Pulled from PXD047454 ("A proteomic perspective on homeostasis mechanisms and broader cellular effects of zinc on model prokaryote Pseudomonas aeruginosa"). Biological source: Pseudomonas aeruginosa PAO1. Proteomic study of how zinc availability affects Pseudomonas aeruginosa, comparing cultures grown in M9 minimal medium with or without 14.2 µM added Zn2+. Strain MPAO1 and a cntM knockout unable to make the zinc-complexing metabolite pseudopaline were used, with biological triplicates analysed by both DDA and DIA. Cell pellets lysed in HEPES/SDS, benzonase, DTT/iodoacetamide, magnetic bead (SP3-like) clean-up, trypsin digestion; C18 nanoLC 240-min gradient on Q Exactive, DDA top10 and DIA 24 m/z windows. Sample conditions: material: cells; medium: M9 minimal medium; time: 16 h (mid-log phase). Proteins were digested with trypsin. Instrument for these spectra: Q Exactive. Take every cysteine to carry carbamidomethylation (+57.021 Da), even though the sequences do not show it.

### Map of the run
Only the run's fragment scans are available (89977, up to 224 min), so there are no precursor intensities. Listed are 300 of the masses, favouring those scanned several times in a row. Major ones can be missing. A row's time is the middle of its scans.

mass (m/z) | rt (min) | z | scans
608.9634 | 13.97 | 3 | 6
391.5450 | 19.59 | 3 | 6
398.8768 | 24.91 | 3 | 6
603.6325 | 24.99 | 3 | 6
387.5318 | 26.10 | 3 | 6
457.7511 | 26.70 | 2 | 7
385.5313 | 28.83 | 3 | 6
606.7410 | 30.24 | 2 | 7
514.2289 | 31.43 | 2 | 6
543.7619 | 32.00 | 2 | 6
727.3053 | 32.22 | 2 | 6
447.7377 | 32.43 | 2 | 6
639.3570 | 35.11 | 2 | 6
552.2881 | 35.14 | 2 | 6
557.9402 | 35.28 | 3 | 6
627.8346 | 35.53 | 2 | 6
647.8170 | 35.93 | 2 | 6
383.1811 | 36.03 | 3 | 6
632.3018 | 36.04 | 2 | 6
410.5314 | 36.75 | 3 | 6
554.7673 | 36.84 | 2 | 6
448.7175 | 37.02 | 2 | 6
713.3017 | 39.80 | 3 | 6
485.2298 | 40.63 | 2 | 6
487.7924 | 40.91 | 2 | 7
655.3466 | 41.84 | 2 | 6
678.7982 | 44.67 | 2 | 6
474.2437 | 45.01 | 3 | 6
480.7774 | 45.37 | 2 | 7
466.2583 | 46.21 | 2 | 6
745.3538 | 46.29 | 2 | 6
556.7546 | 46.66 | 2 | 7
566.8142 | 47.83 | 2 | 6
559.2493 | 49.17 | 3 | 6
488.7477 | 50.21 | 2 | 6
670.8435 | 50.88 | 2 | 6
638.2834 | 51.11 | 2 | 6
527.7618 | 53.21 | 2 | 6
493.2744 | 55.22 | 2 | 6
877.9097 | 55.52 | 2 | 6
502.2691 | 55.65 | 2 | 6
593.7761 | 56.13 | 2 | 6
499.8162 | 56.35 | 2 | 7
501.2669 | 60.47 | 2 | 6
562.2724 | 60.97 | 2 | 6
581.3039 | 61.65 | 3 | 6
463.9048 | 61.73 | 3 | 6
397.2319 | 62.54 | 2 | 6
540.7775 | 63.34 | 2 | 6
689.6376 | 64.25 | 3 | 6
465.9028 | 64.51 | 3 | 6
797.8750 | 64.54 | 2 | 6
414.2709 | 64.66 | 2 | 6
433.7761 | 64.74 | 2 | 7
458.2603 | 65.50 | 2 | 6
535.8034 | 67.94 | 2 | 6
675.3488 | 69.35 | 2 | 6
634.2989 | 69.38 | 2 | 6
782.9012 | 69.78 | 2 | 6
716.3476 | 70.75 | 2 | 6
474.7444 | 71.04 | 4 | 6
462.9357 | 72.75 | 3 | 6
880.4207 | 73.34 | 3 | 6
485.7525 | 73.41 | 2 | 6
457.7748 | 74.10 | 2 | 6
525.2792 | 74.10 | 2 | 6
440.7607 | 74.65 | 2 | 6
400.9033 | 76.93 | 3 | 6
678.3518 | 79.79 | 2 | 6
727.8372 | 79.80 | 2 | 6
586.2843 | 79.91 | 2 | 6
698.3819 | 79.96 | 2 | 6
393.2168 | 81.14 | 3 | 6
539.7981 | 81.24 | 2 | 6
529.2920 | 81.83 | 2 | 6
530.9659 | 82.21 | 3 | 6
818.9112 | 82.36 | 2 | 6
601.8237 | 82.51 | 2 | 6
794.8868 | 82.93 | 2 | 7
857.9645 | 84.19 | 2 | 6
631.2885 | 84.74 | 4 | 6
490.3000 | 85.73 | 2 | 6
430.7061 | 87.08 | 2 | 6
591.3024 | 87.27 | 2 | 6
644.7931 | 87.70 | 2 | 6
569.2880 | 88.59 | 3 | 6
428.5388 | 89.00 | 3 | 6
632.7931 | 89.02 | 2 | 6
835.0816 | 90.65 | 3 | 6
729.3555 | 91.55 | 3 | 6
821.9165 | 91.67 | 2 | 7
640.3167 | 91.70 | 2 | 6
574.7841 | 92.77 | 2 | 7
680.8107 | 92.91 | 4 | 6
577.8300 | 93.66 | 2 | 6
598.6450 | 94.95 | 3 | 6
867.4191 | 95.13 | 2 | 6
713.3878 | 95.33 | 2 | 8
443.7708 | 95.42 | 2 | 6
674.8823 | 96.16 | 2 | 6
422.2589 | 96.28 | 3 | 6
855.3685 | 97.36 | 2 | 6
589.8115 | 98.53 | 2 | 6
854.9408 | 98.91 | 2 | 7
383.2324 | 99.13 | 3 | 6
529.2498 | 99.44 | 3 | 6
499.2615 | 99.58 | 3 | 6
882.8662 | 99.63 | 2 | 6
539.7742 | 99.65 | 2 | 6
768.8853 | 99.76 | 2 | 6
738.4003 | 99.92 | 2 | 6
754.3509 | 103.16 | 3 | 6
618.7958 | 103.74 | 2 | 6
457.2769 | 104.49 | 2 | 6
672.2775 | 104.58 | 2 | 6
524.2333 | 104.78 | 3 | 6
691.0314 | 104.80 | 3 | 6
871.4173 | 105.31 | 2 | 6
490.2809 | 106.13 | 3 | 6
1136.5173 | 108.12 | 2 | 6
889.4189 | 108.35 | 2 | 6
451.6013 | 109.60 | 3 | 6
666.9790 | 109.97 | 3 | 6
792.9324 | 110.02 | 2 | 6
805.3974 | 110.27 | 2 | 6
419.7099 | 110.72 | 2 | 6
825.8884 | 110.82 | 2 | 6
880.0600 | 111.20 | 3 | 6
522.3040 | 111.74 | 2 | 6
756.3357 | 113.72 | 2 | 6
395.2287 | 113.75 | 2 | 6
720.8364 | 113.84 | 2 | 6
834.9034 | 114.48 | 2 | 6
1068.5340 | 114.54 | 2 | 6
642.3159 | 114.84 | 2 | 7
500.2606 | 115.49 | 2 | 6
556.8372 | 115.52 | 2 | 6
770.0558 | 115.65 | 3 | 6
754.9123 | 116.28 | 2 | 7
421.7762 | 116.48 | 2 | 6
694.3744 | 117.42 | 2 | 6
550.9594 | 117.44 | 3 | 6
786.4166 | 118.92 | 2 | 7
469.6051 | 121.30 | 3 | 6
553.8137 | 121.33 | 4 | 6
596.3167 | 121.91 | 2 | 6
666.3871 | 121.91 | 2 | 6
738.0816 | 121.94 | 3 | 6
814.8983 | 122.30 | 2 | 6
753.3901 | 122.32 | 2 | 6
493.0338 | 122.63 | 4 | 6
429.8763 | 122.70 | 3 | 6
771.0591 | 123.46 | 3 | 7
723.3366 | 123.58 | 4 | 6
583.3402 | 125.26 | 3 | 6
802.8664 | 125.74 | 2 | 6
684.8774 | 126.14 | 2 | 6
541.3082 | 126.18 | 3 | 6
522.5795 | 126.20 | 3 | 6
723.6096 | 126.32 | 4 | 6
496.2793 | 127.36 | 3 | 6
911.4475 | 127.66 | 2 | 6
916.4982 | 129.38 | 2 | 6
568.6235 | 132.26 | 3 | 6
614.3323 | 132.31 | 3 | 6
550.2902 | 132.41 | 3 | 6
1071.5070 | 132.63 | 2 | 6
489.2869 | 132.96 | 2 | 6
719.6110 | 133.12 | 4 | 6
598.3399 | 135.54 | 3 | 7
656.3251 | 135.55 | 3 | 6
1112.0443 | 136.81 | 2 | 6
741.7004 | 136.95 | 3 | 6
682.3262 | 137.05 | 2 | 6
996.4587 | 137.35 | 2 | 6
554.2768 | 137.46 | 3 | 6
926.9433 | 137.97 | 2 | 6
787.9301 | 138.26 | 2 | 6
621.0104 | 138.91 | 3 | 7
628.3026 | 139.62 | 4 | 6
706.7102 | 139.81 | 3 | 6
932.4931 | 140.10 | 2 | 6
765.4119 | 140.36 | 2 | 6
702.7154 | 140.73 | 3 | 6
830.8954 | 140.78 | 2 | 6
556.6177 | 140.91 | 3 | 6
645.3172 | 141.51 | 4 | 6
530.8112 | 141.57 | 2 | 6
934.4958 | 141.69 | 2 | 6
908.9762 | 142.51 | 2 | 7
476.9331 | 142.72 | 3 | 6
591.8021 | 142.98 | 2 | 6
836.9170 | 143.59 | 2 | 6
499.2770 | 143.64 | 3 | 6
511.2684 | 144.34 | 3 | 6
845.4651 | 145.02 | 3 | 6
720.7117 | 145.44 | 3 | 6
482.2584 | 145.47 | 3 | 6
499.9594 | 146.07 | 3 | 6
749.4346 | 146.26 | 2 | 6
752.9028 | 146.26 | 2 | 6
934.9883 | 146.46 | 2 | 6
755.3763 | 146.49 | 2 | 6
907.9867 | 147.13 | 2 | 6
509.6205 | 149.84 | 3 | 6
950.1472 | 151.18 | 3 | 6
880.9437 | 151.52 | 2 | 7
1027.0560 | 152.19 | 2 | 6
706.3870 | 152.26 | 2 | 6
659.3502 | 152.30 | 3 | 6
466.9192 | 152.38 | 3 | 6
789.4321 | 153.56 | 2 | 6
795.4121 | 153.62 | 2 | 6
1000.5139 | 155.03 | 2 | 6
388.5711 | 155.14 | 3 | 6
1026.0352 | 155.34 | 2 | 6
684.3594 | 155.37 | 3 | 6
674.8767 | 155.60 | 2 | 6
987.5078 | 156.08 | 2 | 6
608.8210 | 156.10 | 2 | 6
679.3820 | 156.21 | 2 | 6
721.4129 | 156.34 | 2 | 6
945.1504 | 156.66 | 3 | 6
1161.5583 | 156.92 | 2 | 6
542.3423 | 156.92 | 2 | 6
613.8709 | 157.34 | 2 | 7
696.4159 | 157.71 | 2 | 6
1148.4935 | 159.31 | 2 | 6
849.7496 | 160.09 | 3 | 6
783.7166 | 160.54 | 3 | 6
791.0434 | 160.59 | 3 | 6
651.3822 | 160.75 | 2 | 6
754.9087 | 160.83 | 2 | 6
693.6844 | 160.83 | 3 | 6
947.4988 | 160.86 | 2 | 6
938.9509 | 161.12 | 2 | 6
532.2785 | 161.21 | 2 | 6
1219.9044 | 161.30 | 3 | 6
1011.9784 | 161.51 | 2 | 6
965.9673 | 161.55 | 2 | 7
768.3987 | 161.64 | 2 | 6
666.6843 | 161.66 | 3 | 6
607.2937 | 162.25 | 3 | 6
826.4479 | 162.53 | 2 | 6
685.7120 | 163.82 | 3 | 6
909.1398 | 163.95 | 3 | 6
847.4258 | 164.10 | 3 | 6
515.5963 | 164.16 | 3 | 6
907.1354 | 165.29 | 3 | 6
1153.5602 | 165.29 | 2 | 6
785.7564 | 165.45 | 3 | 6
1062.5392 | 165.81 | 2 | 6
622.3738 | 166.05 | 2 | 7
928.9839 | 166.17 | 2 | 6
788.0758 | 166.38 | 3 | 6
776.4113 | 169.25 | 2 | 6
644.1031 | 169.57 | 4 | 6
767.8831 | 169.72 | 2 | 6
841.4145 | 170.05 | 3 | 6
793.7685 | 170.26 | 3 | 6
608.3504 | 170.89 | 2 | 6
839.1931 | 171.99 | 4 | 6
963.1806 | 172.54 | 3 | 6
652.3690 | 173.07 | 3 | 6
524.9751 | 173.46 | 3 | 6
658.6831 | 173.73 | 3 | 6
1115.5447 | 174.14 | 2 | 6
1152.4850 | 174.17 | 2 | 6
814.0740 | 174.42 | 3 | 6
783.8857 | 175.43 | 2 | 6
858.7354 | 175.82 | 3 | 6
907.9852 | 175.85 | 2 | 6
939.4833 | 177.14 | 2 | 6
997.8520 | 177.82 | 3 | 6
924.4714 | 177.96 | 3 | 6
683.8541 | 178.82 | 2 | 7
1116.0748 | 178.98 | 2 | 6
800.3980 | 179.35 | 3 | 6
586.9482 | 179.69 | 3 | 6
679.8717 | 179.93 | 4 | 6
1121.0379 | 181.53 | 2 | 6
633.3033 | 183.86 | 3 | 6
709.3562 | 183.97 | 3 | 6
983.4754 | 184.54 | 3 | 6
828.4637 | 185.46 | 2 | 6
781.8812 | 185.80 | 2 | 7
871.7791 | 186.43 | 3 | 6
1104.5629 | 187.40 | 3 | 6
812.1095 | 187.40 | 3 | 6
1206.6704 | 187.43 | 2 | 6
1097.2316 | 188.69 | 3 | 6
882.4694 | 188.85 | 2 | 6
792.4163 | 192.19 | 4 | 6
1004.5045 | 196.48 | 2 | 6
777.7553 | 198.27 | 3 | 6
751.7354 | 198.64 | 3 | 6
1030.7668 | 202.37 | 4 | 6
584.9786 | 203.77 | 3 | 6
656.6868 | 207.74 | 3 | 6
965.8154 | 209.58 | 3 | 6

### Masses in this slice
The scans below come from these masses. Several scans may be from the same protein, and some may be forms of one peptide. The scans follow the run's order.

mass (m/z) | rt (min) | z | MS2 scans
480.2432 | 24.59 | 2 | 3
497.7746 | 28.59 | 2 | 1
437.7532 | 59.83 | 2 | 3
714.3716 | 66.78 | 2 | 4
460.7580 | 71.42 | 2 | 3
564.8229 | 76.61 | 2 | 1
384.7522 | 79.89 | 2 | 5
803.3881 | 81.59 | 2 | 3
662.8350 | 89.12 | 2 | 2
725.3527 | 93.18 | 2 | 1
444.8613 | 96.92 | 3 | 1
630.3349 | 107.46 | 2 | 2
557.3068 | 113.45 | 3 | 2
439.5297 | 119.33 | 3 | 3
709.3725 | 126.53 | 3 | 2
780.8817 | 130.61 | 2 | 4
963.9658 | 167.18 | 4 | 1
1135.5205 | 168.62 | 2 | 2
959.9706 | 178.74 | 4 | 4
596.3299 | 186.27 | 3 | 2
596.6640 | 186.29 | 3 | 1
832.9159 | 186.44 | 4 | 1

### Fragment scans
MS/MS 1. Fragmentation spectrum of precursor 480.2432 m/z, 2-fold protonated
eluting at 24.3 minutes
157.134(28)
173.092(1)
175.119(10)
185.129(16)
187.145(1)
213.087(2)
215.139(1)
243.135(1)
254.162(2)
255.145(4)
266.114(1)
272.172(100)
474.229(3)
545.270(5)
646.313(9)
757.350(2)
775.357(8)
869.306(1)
Likeliest peptide: ALETASDPR
Confidence: 99%
Source protein: Glutathione hydrolase proenzyme (ggt, Q9I406)
Peaks accounted for:
ion	m/z
y(2)	272.17
a(2)	157.13
b(2)	185.13
y(1)	175.12
y(6)	646.31
y(7)	775.36
y(5)	545.27
y(2)-17	255.15
y(4)	474.23
y(2)-18	254.16
y(7)-18	757.35
internal DP	213.09
internal TA	173.09
internal LE	243.14
internal LE-28	215.14

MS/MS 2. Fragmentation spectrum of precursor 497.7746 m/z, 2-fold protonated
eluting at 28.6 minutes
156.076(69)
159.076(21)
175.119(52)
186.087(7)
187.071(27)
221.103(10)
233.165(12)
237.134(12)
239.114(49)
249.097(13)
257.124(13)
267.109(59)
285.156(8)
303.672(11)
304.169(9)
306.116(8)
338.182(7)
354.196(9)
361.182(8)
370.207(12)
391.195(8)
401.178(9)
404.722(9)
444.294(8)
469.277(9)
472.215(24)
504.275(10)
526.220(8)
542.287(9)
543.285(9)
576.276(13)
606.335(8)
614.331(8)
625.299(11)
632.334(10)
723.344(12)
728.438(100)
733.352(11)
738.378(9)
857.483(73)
Likeliest peptide: HEGQVVIGR
Confidence: 98%
Source protein: Protein ElaA (PA0115, Q9I717)
Peaks accounted for:
ion	m/z
y(7)	728.44
y(8)	857.48
b(2)	267.11
y(1)	175.12
a(2)	239.11
internal EG	187.07
internal EG-28	159.08
b(2)-18	249.10
y(4)	444.29
internal GQV	285.16
internal GQ	186.09

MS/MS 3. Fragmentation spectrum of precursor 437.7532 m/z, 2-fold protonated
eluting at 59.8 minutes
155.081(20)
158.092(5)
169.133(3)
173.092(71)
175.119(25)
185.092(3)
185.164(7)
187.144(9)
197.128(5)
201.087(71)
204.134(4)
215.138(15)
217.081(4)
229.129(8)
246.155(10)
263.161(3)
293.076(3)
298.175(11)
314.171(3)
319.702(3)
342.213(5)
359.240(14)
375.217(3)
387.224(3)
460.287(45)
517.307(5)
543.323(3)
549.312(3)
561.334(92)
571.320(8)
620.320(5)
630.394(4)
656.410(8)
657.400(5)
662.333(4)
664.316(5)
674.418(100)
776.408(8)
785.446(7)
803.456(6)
Likeliest peptide: AELTTLAR
Confidence: 90%
Peaks accounted for:
ion	m/z
y(6)	674.42
y(5)	561.33
b(2)	201.09
a(2)	173.09
y(4)	460.29
y(1)	175.12
internal LT	215.14
y(3)	359.24
y(2)	246.16
internal LT-28	187.14
y(2)-17	229.13
y(6)-18	656.41
y(7)-18	785.45
y(7)	803.46
internal LT-18	197.13
y(3)-17	342.21
y(1)-17	158.09
b(3)	314.17
internal TTLA	387.22
y(5)-18	543.32

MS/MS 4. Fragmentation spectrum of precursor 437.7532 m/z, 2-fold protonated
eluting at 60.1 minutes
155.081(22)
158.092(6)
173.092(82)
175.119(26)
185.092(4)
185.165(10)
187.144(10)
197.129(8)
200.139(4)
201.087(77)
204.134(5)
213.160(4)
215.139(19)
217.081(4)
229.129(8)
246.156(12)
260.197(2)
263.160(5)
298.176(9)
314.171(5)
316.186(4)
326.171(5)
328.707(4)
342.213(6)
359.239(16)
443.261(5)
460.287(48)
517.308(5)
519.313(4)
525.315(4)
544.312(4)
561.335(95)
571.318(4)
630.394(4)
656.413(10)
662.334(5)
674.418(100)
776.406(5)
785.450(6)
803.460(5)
The same precursor as scan 3 and at about the same time. Recurring here: scan 3's b(3), y(1), y(2), y(3), y(4), y(5), y(6) and y(7).
Likeliest peptide: AELTTLAR
Confidence: 90%
Peaks accounted for:
ion	m/z
y(6)	674.42
y(5)	561.34
a(2)	173.09
b(2)	201.09
y(4)	460.29
y(1)	175.12
internal LT	215.14
y(3)	359.24
y(2)	246.16
y(6)-18	656.41
internal LT-28	187.14
internal LTT-18	298.18
y(2)-17	229.13
internal LT-18	197.13
y(1)-17	158.09
y(7)-18	785.45
y(3)-17	342.21
y(4)-17	443.26
y(7)	803.46
b(3)	314.17
y(5)-17	544.31
internal LTT	316.19
y(6)-18(2+)	328.71

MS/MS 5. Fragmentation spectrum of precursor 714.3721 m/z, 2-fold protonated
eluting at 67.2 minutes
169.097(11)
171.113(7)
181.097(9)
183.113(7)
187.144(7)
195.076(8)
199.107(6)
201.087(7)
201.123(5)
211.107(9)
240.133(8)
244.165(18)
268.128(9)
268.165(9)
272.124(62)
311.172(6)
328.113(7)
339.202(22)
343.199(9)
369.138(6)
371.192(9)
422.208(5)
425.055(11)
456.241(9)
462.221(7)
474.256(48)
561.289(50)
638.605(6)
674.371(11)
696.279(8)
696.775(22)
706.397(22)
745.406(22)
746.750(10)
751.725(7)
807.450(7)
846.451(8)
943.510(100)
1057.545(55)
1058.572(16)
Likeliest peptide: AAEVNPTAISPTEK
Confidence: 99%
Source protein: Glutathione hydrolase proenzyme (ggt, Q9I406)
Peaks accounted for:
ion	m/z
y(9)	943.51
b(3)	272.12
y(10)	1057.55
y(5)	561.29
y(4)	474.26
y(7)	745.41
y(6)	674.37
a(4)	343.20
internal PT-18	181.10
y(4)-18	456.24
b(4)	371.19
y(8)	846.45
internal PT-28	171.11
internal AE	201.09
internal IS-18	183.11
internal VNP	311.17
internal PT	199.11
internal IS	201.12

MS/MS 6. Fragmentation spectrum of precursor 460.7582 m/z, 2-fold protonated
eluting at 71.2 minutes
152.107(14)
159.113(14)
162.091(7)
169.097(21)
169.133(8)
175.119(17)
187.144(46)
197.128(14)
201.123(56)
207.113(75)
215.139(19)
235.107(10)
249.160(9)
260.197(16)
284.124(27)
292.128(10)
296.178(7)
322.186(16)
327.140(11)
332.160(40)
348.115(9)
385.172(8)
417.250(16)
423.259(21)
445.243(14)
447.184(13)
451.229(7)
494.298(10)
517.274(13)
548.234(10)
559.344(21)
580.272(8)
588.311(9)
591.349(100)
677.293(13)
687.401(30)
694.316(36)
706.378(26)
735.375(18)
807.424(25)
Likeliest peptide: LTDPAYLK
Confidence: 99%
Source protein: Glutathione hydrolase proenzyme (ggt, Q9I406)
Peaks accounted for:
ion	m/z
y(5)	591.35
a(2)	187.14
internal PAY	332.16
internal DPA	284.12
y(6)	706.38
y(7)	807.42
y(3)	423.26
b(2)	215.14
y(2)	260.20
b(2)-18	197.13
internal PAYL	445.24
internal DPAY	447.18
y(4)	494.30
internal TDPA	385.17
y(5)(2+)	296.18

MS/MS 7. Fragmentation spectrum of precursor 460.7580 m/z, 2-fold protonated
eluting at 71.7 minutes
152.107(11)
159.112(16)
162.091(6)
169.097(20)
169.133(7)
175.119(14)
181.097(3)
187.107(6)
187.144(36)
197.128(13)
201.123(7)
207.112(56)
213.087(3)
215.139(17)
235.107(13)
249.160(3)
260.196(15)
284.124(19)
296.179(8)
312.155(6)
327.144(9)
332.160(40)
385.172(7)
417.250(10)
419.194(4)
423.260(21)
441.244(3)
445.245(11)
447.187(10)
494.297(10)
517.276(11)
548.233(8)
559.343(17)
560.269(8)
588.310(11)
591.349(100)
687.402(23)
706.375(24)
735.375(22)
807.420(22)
Same precursor as scan 6. The peaks in common include scan 6's b(2), y(2), y(3), y(4), y(5), y(5)(2+), y(6) and y(7).
Likeliest peptide: LTDPAYLK
Confidence: 99%
Source protein: Glutathione hydrolase proenzyme (ggt, Q9I406)
Peaks accounted for:
ion	m/z
y(5)	591.35
internal AY-28	207.11
internal PAY	332.16
a(2)	187.14
y(6)	706.38
y(7)	807.42
y(3)	423.26
internal PA	169.10
internal DPA	284.12
b(2)	215.14
y(2)	260.20
internal AY	235.11
b(2)-18	197.13
internal PAYL	445.25
y(4)	494.30
internal DPAY	447.19
y(5)(2+)	296.18
internal TDPA	385.17
b(3)-18	312.16
internal DP	213.09

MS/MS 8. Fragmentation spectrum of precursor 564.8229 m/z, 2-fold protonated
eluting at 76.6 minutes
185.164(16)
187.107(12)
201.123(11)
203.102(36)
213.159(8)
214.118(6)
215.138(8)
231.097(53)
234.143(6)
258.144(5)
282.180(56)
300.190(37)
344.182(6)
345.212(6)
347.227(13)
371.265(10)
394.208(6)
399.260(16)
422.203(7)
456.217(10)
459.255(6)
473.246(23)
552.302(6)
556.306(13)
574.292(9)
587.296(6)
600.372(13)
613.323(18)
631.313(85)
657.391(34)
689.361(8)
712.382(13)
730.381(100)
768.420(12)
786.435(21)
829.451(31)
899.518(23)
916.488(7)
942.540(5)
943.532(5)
Likeliest peptide: VSLVVGTPGGSR
Confidence: 99%
Source protein: Glutathione hydrolase proenzyme (ggt, Q9I406)
Peaks accounted for:
ion	m/z
y(8)	730.38
y(7)	631.31
b(3)-18	282.18
b(3)	300.19
y(9)	829.45
y(5)	473.25
b(4)	399.26
internal LV-28	185.16
parent-17(2+)	556.31
b(2)	187.11
internal SL	201.12
y(5)-17	456.22
a(4)	371.27
y(6)	574.29
internal LV	213.16
y(10)	942.54
internal VGT	258.14
Probably co-isolated: TEIEGPGVLSK, charge 2, m/z 565.31; its peaks: b(2) 231.10, y(2) 234.14, b(3) 344.18, y(3) 347.23, y(6) 600.37, y(7) 657.39, y(8) 786.44, y(9) 899.52

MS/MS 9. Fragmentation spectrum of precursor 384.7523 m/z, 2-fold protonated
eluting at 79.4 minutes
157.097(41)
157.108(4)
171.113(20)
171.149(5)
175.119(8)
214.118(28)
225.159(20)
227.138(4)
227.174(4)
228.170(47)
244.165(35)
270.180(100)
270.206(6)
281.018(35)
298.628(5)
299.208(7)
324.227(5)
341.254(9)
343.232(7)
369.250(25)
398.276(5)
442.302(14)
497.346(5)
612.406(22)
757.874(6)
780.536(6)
Likeliest peptide: GVGLVVKP
Confidence: 99%
Source protein: Glutathione hydrolase proenzyme (ggt, Q9I406)
Peaks accounted for:
ion	m/z
internal VGL	270.18
b(2)	157.10
y(2)	244.17
b(3)	214.12
internal VGLV	369.25
y(6)	612.41
y(4)	442.30
y(3)	343.23
y(2)-17	227.14

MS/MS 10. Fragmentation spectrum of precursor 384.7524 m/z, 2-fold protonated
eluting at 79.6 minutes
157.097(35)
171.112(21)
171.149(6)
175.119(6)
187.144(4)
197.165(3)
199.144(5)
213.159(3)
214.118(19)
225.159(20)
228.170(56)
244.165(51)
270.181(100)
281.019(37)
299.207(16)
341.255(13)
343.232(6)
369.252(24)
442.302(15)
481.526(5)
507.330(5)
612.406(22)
Same precursor as scan 9 and at about the same time. The peaks in common include that scan's b(2), b(3), y(2), y(3), y(4) and y(6).
Likeliest peptide: GVGLVVKP
Confidence: 99%
Source protein: Glutathione hydrolase proenzyme (ggt, Q9I406)
Peaks accounted for:
ion	m/z
internal VGL	270.18
y(2)	244.17
b(2)	157.10
internal VGLV	369.25
y(6)	612.41
b(3)	214.12
y(4)	442.30
y(3)	343.23
b(6)-18	507.33

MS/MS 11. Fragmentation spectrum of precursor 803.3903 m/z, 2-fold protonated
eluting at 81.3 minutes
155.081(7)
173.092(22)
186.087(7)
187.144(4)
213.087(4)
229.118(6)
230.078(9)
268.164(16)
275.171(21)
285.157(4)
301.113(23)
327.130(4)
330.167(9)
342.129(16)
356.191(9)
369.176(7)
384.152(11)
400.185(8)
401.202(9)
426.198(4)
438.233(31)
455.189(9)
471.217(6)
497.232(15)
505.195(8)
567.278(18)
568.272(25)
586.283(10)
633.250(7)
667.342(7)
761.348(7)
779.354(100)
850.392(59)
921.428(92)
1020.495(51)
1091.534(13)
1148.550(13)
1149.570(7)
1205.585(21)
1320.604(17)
Likeliest peptide: ATLDGGAVAAPDEYGAK
Confidence: 99%
Source protein: Glutathione hydrolase proenzyme (ggt, Q9I406)
Peaks accounted for:
ion	m/z
y(7)	779.35
y(9)	921.43
y(8)	850.39
y(10)	1020.50
y(4)	438.23
b(7)-18	568.27
internal DGGA	301.11
b(2)	173.09
y(3)	275.17
y(13)	1205.59
y(5)	567.28
y(14)	1320.60
b(3)-18	268.16
internal PDE	342.13
b(6)-18	497.23
y(12)	1148.55
y(11)	1091.53
b(7)	586.28
internal DGG	230.08
b(4)	401.20
internal TLD	330.17
internal PDEY	505.20
internal GGA	186.09
y(7)-18	761.35
b(2)-18	155.08
b(8)-18	667.34
internal PDEYGA	633.25
internal LD	229.12
internal GGAV	285.16
internal PD	213.09

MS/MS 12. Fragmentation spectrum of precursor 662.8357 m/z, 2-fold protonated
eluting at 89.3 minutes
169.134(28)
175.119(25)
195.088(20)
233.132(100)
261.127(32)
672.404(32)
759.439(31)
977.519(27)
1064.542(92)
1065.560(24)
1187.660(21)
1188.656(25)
Likeliest peptide: M(ox)LSSMSPSIVTR
Confidence: 90%
Source protein: Glutathione hydrolase proenzyme (ggt, Q9I406)
Peaks accounted for:
ion	m/z
a(2)	233.13
y(10)	1064.54
b(2)	261.13
y(6)	672.40
y(7)	759.44
y(9)	977.52
y(1)	175.12

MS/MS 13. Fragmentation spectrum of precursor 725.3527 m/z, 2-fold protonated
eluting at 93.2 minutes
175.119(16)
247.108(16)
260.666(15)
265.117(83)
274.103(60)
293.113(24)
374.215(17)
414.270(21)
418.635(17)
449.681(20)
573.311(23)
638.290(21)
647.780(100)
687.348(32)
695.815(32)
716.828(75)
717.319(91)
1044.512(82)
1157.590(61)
Likeliest peptide: EYLDELNAQAQR
Confidence: 99%
Source protein: Probable transcriptional regulator (PA1504, Q9I3K8)
Peaks accounted for:
ion	m/z
a(2)	265.12
y(9)	1044.51
y(10)	1157.59
y(6)	687.35
b(2)	293.11
y(5)	573.31
y(3)	374.22
y(1)	175.12

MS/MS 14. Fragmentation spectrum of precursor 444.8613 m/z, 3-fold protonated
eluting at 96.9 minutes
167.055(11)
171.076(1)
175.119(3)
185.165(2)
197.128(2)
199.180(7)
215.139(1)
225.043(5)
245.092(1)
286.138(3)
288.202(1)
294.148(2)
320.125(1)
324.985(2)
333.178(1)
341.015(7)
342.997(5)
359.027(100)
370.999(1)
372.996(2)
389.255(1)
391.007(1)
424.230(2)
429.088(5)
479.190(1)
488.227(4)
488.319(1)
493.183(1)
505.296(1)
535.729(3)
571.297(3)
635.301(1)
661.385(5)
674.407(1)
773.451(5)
Likeliest peptide: TNFGDYFGHM(ox)K
Confidence: 90%
Source protein: Glutathione hydrolase proenzyme (ggt, Q9I406)
Peaks accounted for:
ion	m/z
y(4)	488.23
y(5)-64	571.30
y(4)-64	424.23
y(2)	294.15
y(5)	635.30

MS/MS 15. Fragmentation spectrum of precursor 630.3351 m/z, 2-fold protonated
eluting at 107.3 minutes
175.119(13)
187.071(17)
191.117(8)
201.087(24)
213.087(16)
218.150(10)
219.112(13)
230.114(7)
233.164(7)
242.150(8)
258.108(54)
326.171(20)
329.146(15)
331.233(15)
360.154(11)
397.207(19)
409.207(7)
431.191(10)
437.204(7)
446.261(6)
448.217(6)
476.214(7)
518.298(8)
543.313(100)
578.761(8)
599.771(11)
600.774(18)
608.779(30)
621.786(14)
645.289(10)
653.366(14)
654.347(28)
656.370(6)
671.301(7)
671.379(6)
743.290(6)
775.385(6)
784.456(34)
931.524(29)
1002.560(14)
Likeliest peptide: AGEAFLQPDLAK
Confidence: 99%
Source protein: Glutathione hydrolase proenzyme (ggt, Q9I406)
Peaks accounted for:
ion	m/z
y(5)	543.31
b(3)	258.11
y(7)	784.46
y(8)	931.52
y(6)-17	654.35
internal EA	201.09
internal PDL	326.17
internal PDLA	397.21
internal GE	187.07
internal PD	213.09
y(3)	331.23
b(4)	329.15
y(6)-18	653.37
y(9)	1002.56
internal AF	219.11
y(2)	218.15
internal AF-28	191.12
internal LQ	242.15
a(3)	230.11
b(5)	476.21
a(5)	448.22
y(4)	446.26
y(6)	671.38

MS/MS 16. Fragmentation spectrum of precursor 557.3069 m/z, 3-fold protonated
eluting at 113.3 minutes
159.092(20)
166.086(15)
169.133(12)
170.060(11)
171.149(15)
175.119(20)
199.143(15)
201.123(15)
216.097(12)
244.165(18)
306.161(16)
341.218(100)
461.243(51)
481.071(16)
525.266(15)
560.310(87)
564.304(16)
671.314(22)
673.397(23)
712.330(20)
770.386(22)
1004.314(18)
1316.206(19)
Likeliest peptide: WGNAEIVQVLEKQR
Confidence: 80%
Source protein: Linear primary-alkylsulfatase (DY940_22700, A0ABD7K032), if the peptide is right
Peaks accounted for:
ion	m/z
internal IVQ	341.22
y(4)	560.31
y(5)	673.40
b(6)	671.31
b(7)	770.39
imm(W)	159.09
y(1)	175.12

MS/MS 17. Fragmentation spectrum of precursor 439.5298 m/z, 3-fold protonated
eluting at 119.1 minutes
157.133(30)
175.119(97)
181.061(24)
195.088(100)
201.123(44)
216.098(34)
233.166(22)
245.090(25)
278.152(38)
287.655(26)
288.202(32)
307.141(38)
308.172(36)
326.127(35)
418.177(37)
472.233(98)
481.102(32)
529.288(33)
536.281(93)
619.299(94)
Against scan 14, this peptide measures about 15.99 Da lighter. Moved by the same mass: scan 14's y(2) to 278.15, y(4) to 472.23, y(5) to 619.30.
Likeliest peptide: TNFGDYFGHMK
Confidence: 90%
Source protein: Glutathione hydrolase proenzyme (ggt, Q9I406)
Peaks accounted for:
ion	m/z
y(4)	472.23
y(5)	619.30
y(2)	278.15
internal GHM	326.13
b(2)	216.10

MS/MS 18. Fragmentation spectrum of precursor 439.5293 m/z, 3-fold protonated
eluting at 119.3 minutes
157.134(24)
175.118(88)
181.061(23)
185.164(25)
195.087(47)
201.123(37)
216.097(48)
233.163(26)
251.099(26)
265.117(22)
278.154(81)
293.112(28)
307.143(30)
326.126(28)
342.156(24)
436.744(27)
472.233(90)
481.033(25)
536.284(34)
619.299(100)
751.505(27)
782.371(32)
The same precursor as scan 17 and at about the same time. The peaks in common include that scan's b(2), y(2), y(4) and y(5).
Likeliest peptide: TNFGDYFGHMK
Confidence: 99%
Source protein: Glutathione hydrolase proenzyme (ggt, Q9I406)
Peaks accounted for:
ion	m/z
y(5)	619.30
y(4)	472.23
y(2)	278.15
b(2)	216.10
y(6)	782.37
internal GHM	326.13
internal FGH	342.16

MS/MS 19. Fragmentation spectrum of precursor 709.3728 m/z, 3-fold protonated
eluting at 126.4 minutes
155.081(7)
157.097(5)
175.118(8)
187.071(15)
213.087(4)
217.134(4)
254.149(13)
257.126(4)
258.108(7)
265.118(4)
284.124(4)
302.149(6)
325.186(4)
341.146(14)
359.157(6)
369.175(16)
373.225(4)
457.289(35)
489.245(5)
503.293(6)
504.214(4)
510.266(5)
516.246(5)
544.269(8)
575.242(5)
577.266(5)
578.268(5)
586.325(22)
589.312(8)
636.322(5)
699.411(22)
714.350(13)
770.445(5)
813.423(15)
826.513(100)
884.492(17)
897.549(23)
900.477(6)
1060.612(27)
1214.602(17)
Likeliest peptide: PGVANAFGVVGSDANAIEPGKR
Confidence: 99%
Source protein: Glutathione hydrolase proenzyme (ggt, Q9I406)
Peaks accounted for:
ion	m/z
y(4)	457.29
y(6)	699.41
y(5)	586.33
y(12)	1214.60
y(8)	884.49
b(9)	813.42
b(3)	254.15
b(8)	714.35
y(1)	175.12
b(2)	155.08
internal VGSD	359.16
y(7)	770.45
b(6)	510.27
b(4)	325.19
internal EPG	284.12
internal ANA	257.13

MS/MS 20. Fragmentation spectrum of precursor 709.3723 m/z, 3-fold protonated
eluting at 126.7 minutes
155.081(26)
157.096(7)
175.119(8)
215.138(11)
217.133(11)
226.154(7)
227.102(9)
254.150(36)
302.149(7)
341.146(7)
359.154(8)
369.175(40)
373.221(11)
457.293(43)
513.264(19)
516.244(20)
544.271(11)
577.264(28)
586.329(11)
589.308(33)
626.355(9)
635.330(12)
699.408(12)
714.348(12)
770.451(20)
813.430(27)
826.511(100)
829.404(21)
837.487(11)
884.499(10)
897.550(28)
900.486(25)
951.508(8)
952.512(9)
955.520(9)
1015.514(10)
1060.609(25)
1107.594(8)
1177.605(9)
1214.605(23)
Same precursor as scan 19 and at about the same time. The peaks in common include scan 19's b(9), y(1), y(4), y(5), y(6), y(7), y(8) and y(12).
Likeliest peptide: PGVANAFGVVGSDANAIEPGKR
Confidence: 99%
Source protein: Glutathione hydrolase proenzyme (ggt, Q9I406)
Peaks accounted for:
ion	m/z
y(4)	457.29
b(3)	254.15
b(9)	813.43
b(2)	155.08
y(12)	1214.61
y(7)	770.45
b(8)	714.35
y(6)	699.41
y(5)	586.33
y(8)	884.50
b(11)-18 isotope	952.51
y(9)	955.52
y(1)	175.12
internal VGSD	359.15
b(11)-18	951.51
a(3)	226.15

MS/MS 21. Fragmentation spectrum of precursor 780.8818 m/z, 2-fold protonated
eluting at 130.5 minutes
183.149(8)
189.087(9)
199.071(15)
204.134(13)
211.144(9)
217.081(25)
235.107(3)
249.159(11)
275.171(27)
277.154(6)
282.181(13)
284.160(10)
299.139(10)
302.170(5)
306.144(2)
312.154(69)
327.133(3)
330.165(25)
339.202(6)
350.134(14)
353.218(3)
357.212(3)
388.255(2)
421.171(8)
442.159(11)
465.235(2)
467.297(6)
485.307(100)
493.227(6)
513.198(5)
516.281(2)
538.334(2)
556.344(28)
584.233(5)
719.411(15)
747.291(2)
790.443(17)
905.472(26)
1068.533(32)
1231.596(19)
Likeliest peptide: DTIYYDAYAPLAGK
Confidence: 99%
Source protein: Glutathione hydrolase proenzyme (ggt, Q9I406)
Peaks accounted for:
ion	m/z
y(5)	485.31
b(3)-18	312.15
y(10)	1068.53
y(6)	556.34
y(3)	275.17
y(9)	905.47
b(3)	330.17
b(2)	217.08
y(11)	1231.60
y(8)	790.44
b(2)-18	199.07
y(7)	719.41
internal YDA	350.13
y(2)	204.13
internal APL	282.18
internal IY-28	249.16
internal YYD	442.16
internal YY-28	299.14
internal PL	211.14
a(2)	189.09
internal PL-28	183.15
internal DAYA	421.17
internal IY	277.15
b(4)	493.23
internal PLAG	339.20
a(3)	302.17
internal YYDA	513.20
internal YY	327.13
internal APLA	353.22
internal AY	235.11
y(4)	388.26
a(4)	465.24
internal AYA	306.14

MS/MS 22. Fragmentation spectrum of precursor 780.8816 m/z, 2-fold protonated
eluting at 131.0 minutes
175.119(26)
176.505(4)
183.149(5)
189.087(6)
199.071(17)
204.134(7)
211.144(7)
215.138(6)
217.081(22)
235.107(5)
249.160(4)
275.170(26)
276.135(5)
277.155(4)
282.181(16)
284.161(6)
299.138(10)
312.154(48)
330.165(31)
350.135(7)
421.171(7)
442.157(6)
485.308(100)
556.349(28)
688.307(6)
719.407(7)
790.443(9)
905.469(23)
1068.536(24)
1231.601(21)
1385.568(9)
Same precursor as scan 21. Shared peaks include scan 21's y(3), y(5), y(6), y(7), y(8), y(9), y(10) and y(11).
Likeliest peptide: DTIYYDAYAPLAGK
Confidence: 99%
Source protein: Glutathione hydrolase proenzyme (ggt, Q9I406)
Peaks accounted for:
ion	m/z
y(5)	485.31
b(3)-18	312.15
b(3)	330.17
y(6)	556.35
y(3)	275.17
y(10)	1068.54
y(9)	905.47
b(2)	217.08
y(11)	1231.60
b(2)-18	199.07
internal APL	282.18
y(8)	790.44
y(2)	204.13
internal YDA	350.14
internal DAYA	421.17
y(7)	719.41
internal PL	211.14
a(2)	189.09
internal YYD	442.16
internal TI	215.14
internal PL-28	183.15
internal AY	235.11
internal IY-28	249.16
internal IY	277.16

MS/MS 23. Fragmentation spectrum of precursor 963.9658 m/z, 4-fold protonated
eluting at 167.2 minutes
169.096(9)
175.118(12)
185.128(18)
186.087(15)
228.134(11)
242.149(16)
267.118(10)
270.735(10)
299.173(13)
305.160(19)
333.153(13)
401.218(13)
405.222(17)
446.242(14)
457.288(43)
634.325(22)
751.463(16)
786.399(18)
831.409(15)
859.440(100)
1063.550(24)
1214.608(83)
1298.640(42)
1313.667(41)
Compared with scan 19, the neutral mass is about 1726.74 Da heavier. Shared peaks include that scan's y(1), y(4) and y(12).
Likeliest peptide: GAGFLLNDEM(ox)DDFSAKPGVANAFGVVGSDANAIEPGKR
Confidence: 60%
Source protein: Glutathione hydrolase proenzyme (ggt, Q9I406), if the peptide is right
Peaks accounted for:
ion	m/z
y(12)	1214.61
y(4)	457.29
y(13)	1313.67
y(22)(2+)	1063.55
a(4)	305.16
internal AI	185.13
b(3)	186.09
b(5)	446.24
internal NAI	299.17
b(4)	333.15
y(1)	175.12
internal LN	228.13

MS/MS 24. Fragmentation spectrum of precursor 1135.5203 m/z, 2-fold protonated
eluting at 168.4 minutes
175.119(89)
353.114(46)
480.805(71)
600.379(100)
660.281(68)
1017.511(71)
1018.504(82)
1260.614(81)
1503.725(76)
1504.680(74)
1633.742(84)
Likeliest peptide: AMGYTLEDQ(deam)GWNMGDIQAIR
Confidence: 80%
Close rivals: AMGYTLEDQGWNMGDIQAIR via the M+1 peak (5%)
Source protein: Glutathione hydrolase proenzyme (ggt, Q9I406)
Peaks accounted for (top candidate):
ion	m/z
y(5)	600.38
y(1)	175.12
y(11)	1260.61
y(13)	1504.68
y(9)	1017.51

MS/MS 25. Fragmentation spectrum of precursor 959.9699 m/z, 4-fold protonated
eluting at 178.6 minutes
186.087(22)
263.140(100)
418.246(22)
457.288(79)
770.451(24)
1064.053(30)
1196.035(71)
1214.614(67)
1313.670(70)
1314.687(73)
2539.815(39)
Against scan 19, this peptide measures about 1710.75 Da heavier. Recurring here: that scan's y(4), y(7) and y(12).
Likeliest peptide: GAGFLLNDEMDDFSAKPGVANAFGVVGSDANAIEPGKR
Confidence: 60%
Source protein: Glutathione hydrolase proenzyme (ggt, Q9I406), if the peptide is right
Peaks accounted for:
ion	m/z
y(4)	457.29
y(13)	1313.67
y(12)	1214.61
y(7)	770.45
b(3)	186.09

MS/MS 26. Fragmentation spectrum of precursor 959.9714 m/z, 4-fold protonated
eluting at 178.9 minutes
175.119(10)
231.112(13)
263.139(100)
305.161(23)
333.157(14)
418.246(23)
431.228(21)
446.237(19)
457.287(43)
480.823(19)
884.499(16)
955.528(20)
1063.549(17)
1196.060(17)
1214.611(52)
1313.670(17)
Compared with scan 19, the neutral mass is about 1710.76 Da heavier. Shared peaks include scan 19's y(1), y(4), y(8) and y(12).
Likeliest peptide: GAGFLLNDEMDDFSAKPGVANAFGVVGSDANAIEPGKR
Confidence: 60%
Source protein: Glutathione hydrolase proenzyme (ggt, Q9I406), if the peptide is right
Peaks accounted for:
ion	m/z
y(12)	1214.61
y(4)	457.29
a(5)	418.25
a(4)	305.16
y(9)	955.53
b(5)	446.24
y(22)(2+)	1063.55
y(13)	1313.67
y(8)	884.50
b(4)	333.16
y(1)	175.12

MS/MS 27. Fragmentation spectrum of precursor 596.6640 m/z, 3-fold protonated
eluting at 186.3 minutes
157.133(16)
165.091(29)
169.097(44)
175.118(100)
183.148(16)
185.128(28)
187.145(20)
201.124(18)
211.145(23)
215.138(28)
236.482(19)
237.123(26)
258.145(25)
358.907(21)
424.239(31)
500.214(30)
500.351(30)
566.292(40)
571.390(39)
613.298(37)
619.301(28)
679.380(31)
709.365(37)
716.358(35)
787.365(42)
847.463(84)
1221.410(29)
Likeliest peptide: LPWSELLTPAIGYAQK via the M+1 peak
Confidence: 90%
Source protein: Glutathione hydrolase proenzyme (ggt, Q9I406)
Peaks accounted for:
ion	m/z
y(8)	847.46
y(5)	566.29
b(5)	613.30
y(8)(2+)	424.24
y(6)	679.38
internal PWSE	500.21
y(2)-17	258.15
b(2)	211.15
a(2)	183.15

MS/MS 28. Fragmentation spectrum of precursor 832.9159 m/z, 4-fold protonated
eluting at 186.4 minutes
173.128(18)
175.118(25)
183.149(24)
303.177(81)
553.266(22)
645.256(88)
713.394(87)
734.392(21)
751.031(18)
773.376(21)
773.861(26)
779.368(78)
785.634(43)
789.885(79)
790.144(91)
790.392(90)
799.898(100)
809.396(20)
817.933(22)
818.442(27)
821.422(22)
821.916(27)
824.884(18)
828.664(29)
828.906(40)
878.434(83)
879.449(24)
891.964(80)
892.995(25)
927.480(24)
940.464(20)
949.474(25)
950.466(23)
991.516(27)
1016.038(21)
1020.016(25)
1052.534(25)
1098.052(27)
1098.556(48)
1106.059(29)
Likeliest peptide: none found

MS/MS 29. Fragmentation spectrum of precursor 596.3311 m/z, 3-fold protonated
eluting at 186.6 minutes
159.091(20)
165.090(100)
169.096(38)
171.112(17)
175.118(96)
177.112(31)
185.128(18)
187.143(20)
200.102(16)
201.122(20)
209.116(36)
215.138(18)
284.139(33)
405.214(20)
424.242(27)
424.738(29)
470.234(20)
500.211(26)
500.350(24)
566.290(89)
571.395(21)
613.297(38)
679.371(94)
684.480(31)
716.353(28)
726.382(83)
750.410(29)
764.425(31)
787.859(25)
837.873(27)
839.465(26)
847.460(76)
Likeliest peptide: LPWSELLTPAIGYAQK
Confidence: 90%
Source protein: Glutathione hydrolase proenzyme (ggt, Q9I406)
Peaks accounted for:
ion	m/z
y(6)	679.37
y(5)	566.29
b(6)	726.38
y(8)	847.46
b(5)	613.30
y(7)	750.41
y(8)(2+)	424.24
b(7)	839.47
internal PWSE	500.21
internal AIGY	405.21
imm(W)	159.09

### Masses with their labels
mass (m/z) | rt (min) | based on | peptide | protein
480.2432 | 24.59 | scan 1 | ALETASDPR | ggt
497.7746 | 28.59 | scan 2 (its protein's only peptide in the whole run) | HEGQVVIGR | Protein ElaA (Q9I717) (rests on one peptide)
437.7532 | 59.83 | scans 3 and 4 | AELTTLAR | -
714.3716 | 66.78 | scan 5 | AAEVNPTAISPTEK | ggt
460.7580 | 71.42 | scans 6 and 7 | LTDPAYLK | ggt
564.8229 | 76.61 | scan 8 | VSLVVGTPGGSR | ggt
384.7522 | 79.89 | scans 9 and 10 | GVGLVVKP | ggt
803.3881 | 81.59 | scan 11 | ATLDGGAVAAPDEYGAK | ggt
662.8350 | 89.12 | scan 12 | M(ox)LSSMSPSIVTR | ggt
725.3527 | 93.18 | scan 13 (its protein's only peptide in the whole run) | EYLDELNAQAQR | Probable transcriptional regulator (Q9I3K8) (rests on one peptide)
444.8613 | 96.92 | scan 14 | TNFGDYFGHM(ox)K | ggt
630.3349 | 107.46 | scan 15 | AGEAFLQPDLAK | ggt
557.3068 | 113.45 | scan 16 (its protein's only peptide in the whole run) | WGNAEIVQVLEKQR (uncertain) | Linear primary-alkylsulfatase (A0ABD7K032), if the peptide is right (rests on one peptide)
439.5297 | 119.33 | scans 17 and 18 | TNFGDYFGHMK | ggt
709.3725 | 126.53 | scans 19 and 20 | PGVANAFGVVGSDANAIEPGKR | ggt
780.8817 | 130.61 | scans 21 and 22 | DTIYYDAYAPLAGK | ggt
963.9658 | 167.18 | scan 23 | GAGFLLNDEM(ox)DDFSAKPGVANAFGVVGSDANAIEPGKR (uncertain) | ggt, if the peptide is right
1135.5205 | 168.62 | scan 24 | AMGYTLEDQ(deam)GWNMGDIQAIR (uncertain) | ggt
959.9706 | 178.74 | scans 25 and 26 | GAGFLLNDEMDDFSAKPGVANAFGVVGSDANAIEPGKR (uncertain) | ggt, if the peptide is right
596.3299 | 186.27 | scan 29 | LPWSELLTPAIGYAQK | ggt
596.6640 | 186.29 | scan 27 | LPWSELLTPAIGYAQK via the M+1 peak | ggt
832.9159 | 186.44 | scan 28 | unknown | -

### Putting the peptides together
- Scans 1, 5, 6, 7, 8, 9, 10, 11, 12, 14, 15, 17, 18, 19, 20, 21, 22, 24, 27 and 29: 13 peptides of Glutathione hydrolase proenzyme (ggt, Q9I406). These scans cover residues 25-41, 144-159, 182-204, 331-338, 341-354, 411-444, 448-459, 495-508, 515-534, 539-547 and 550-557 of its 557 residues. Scans 23, 25 and 26 may belong here too.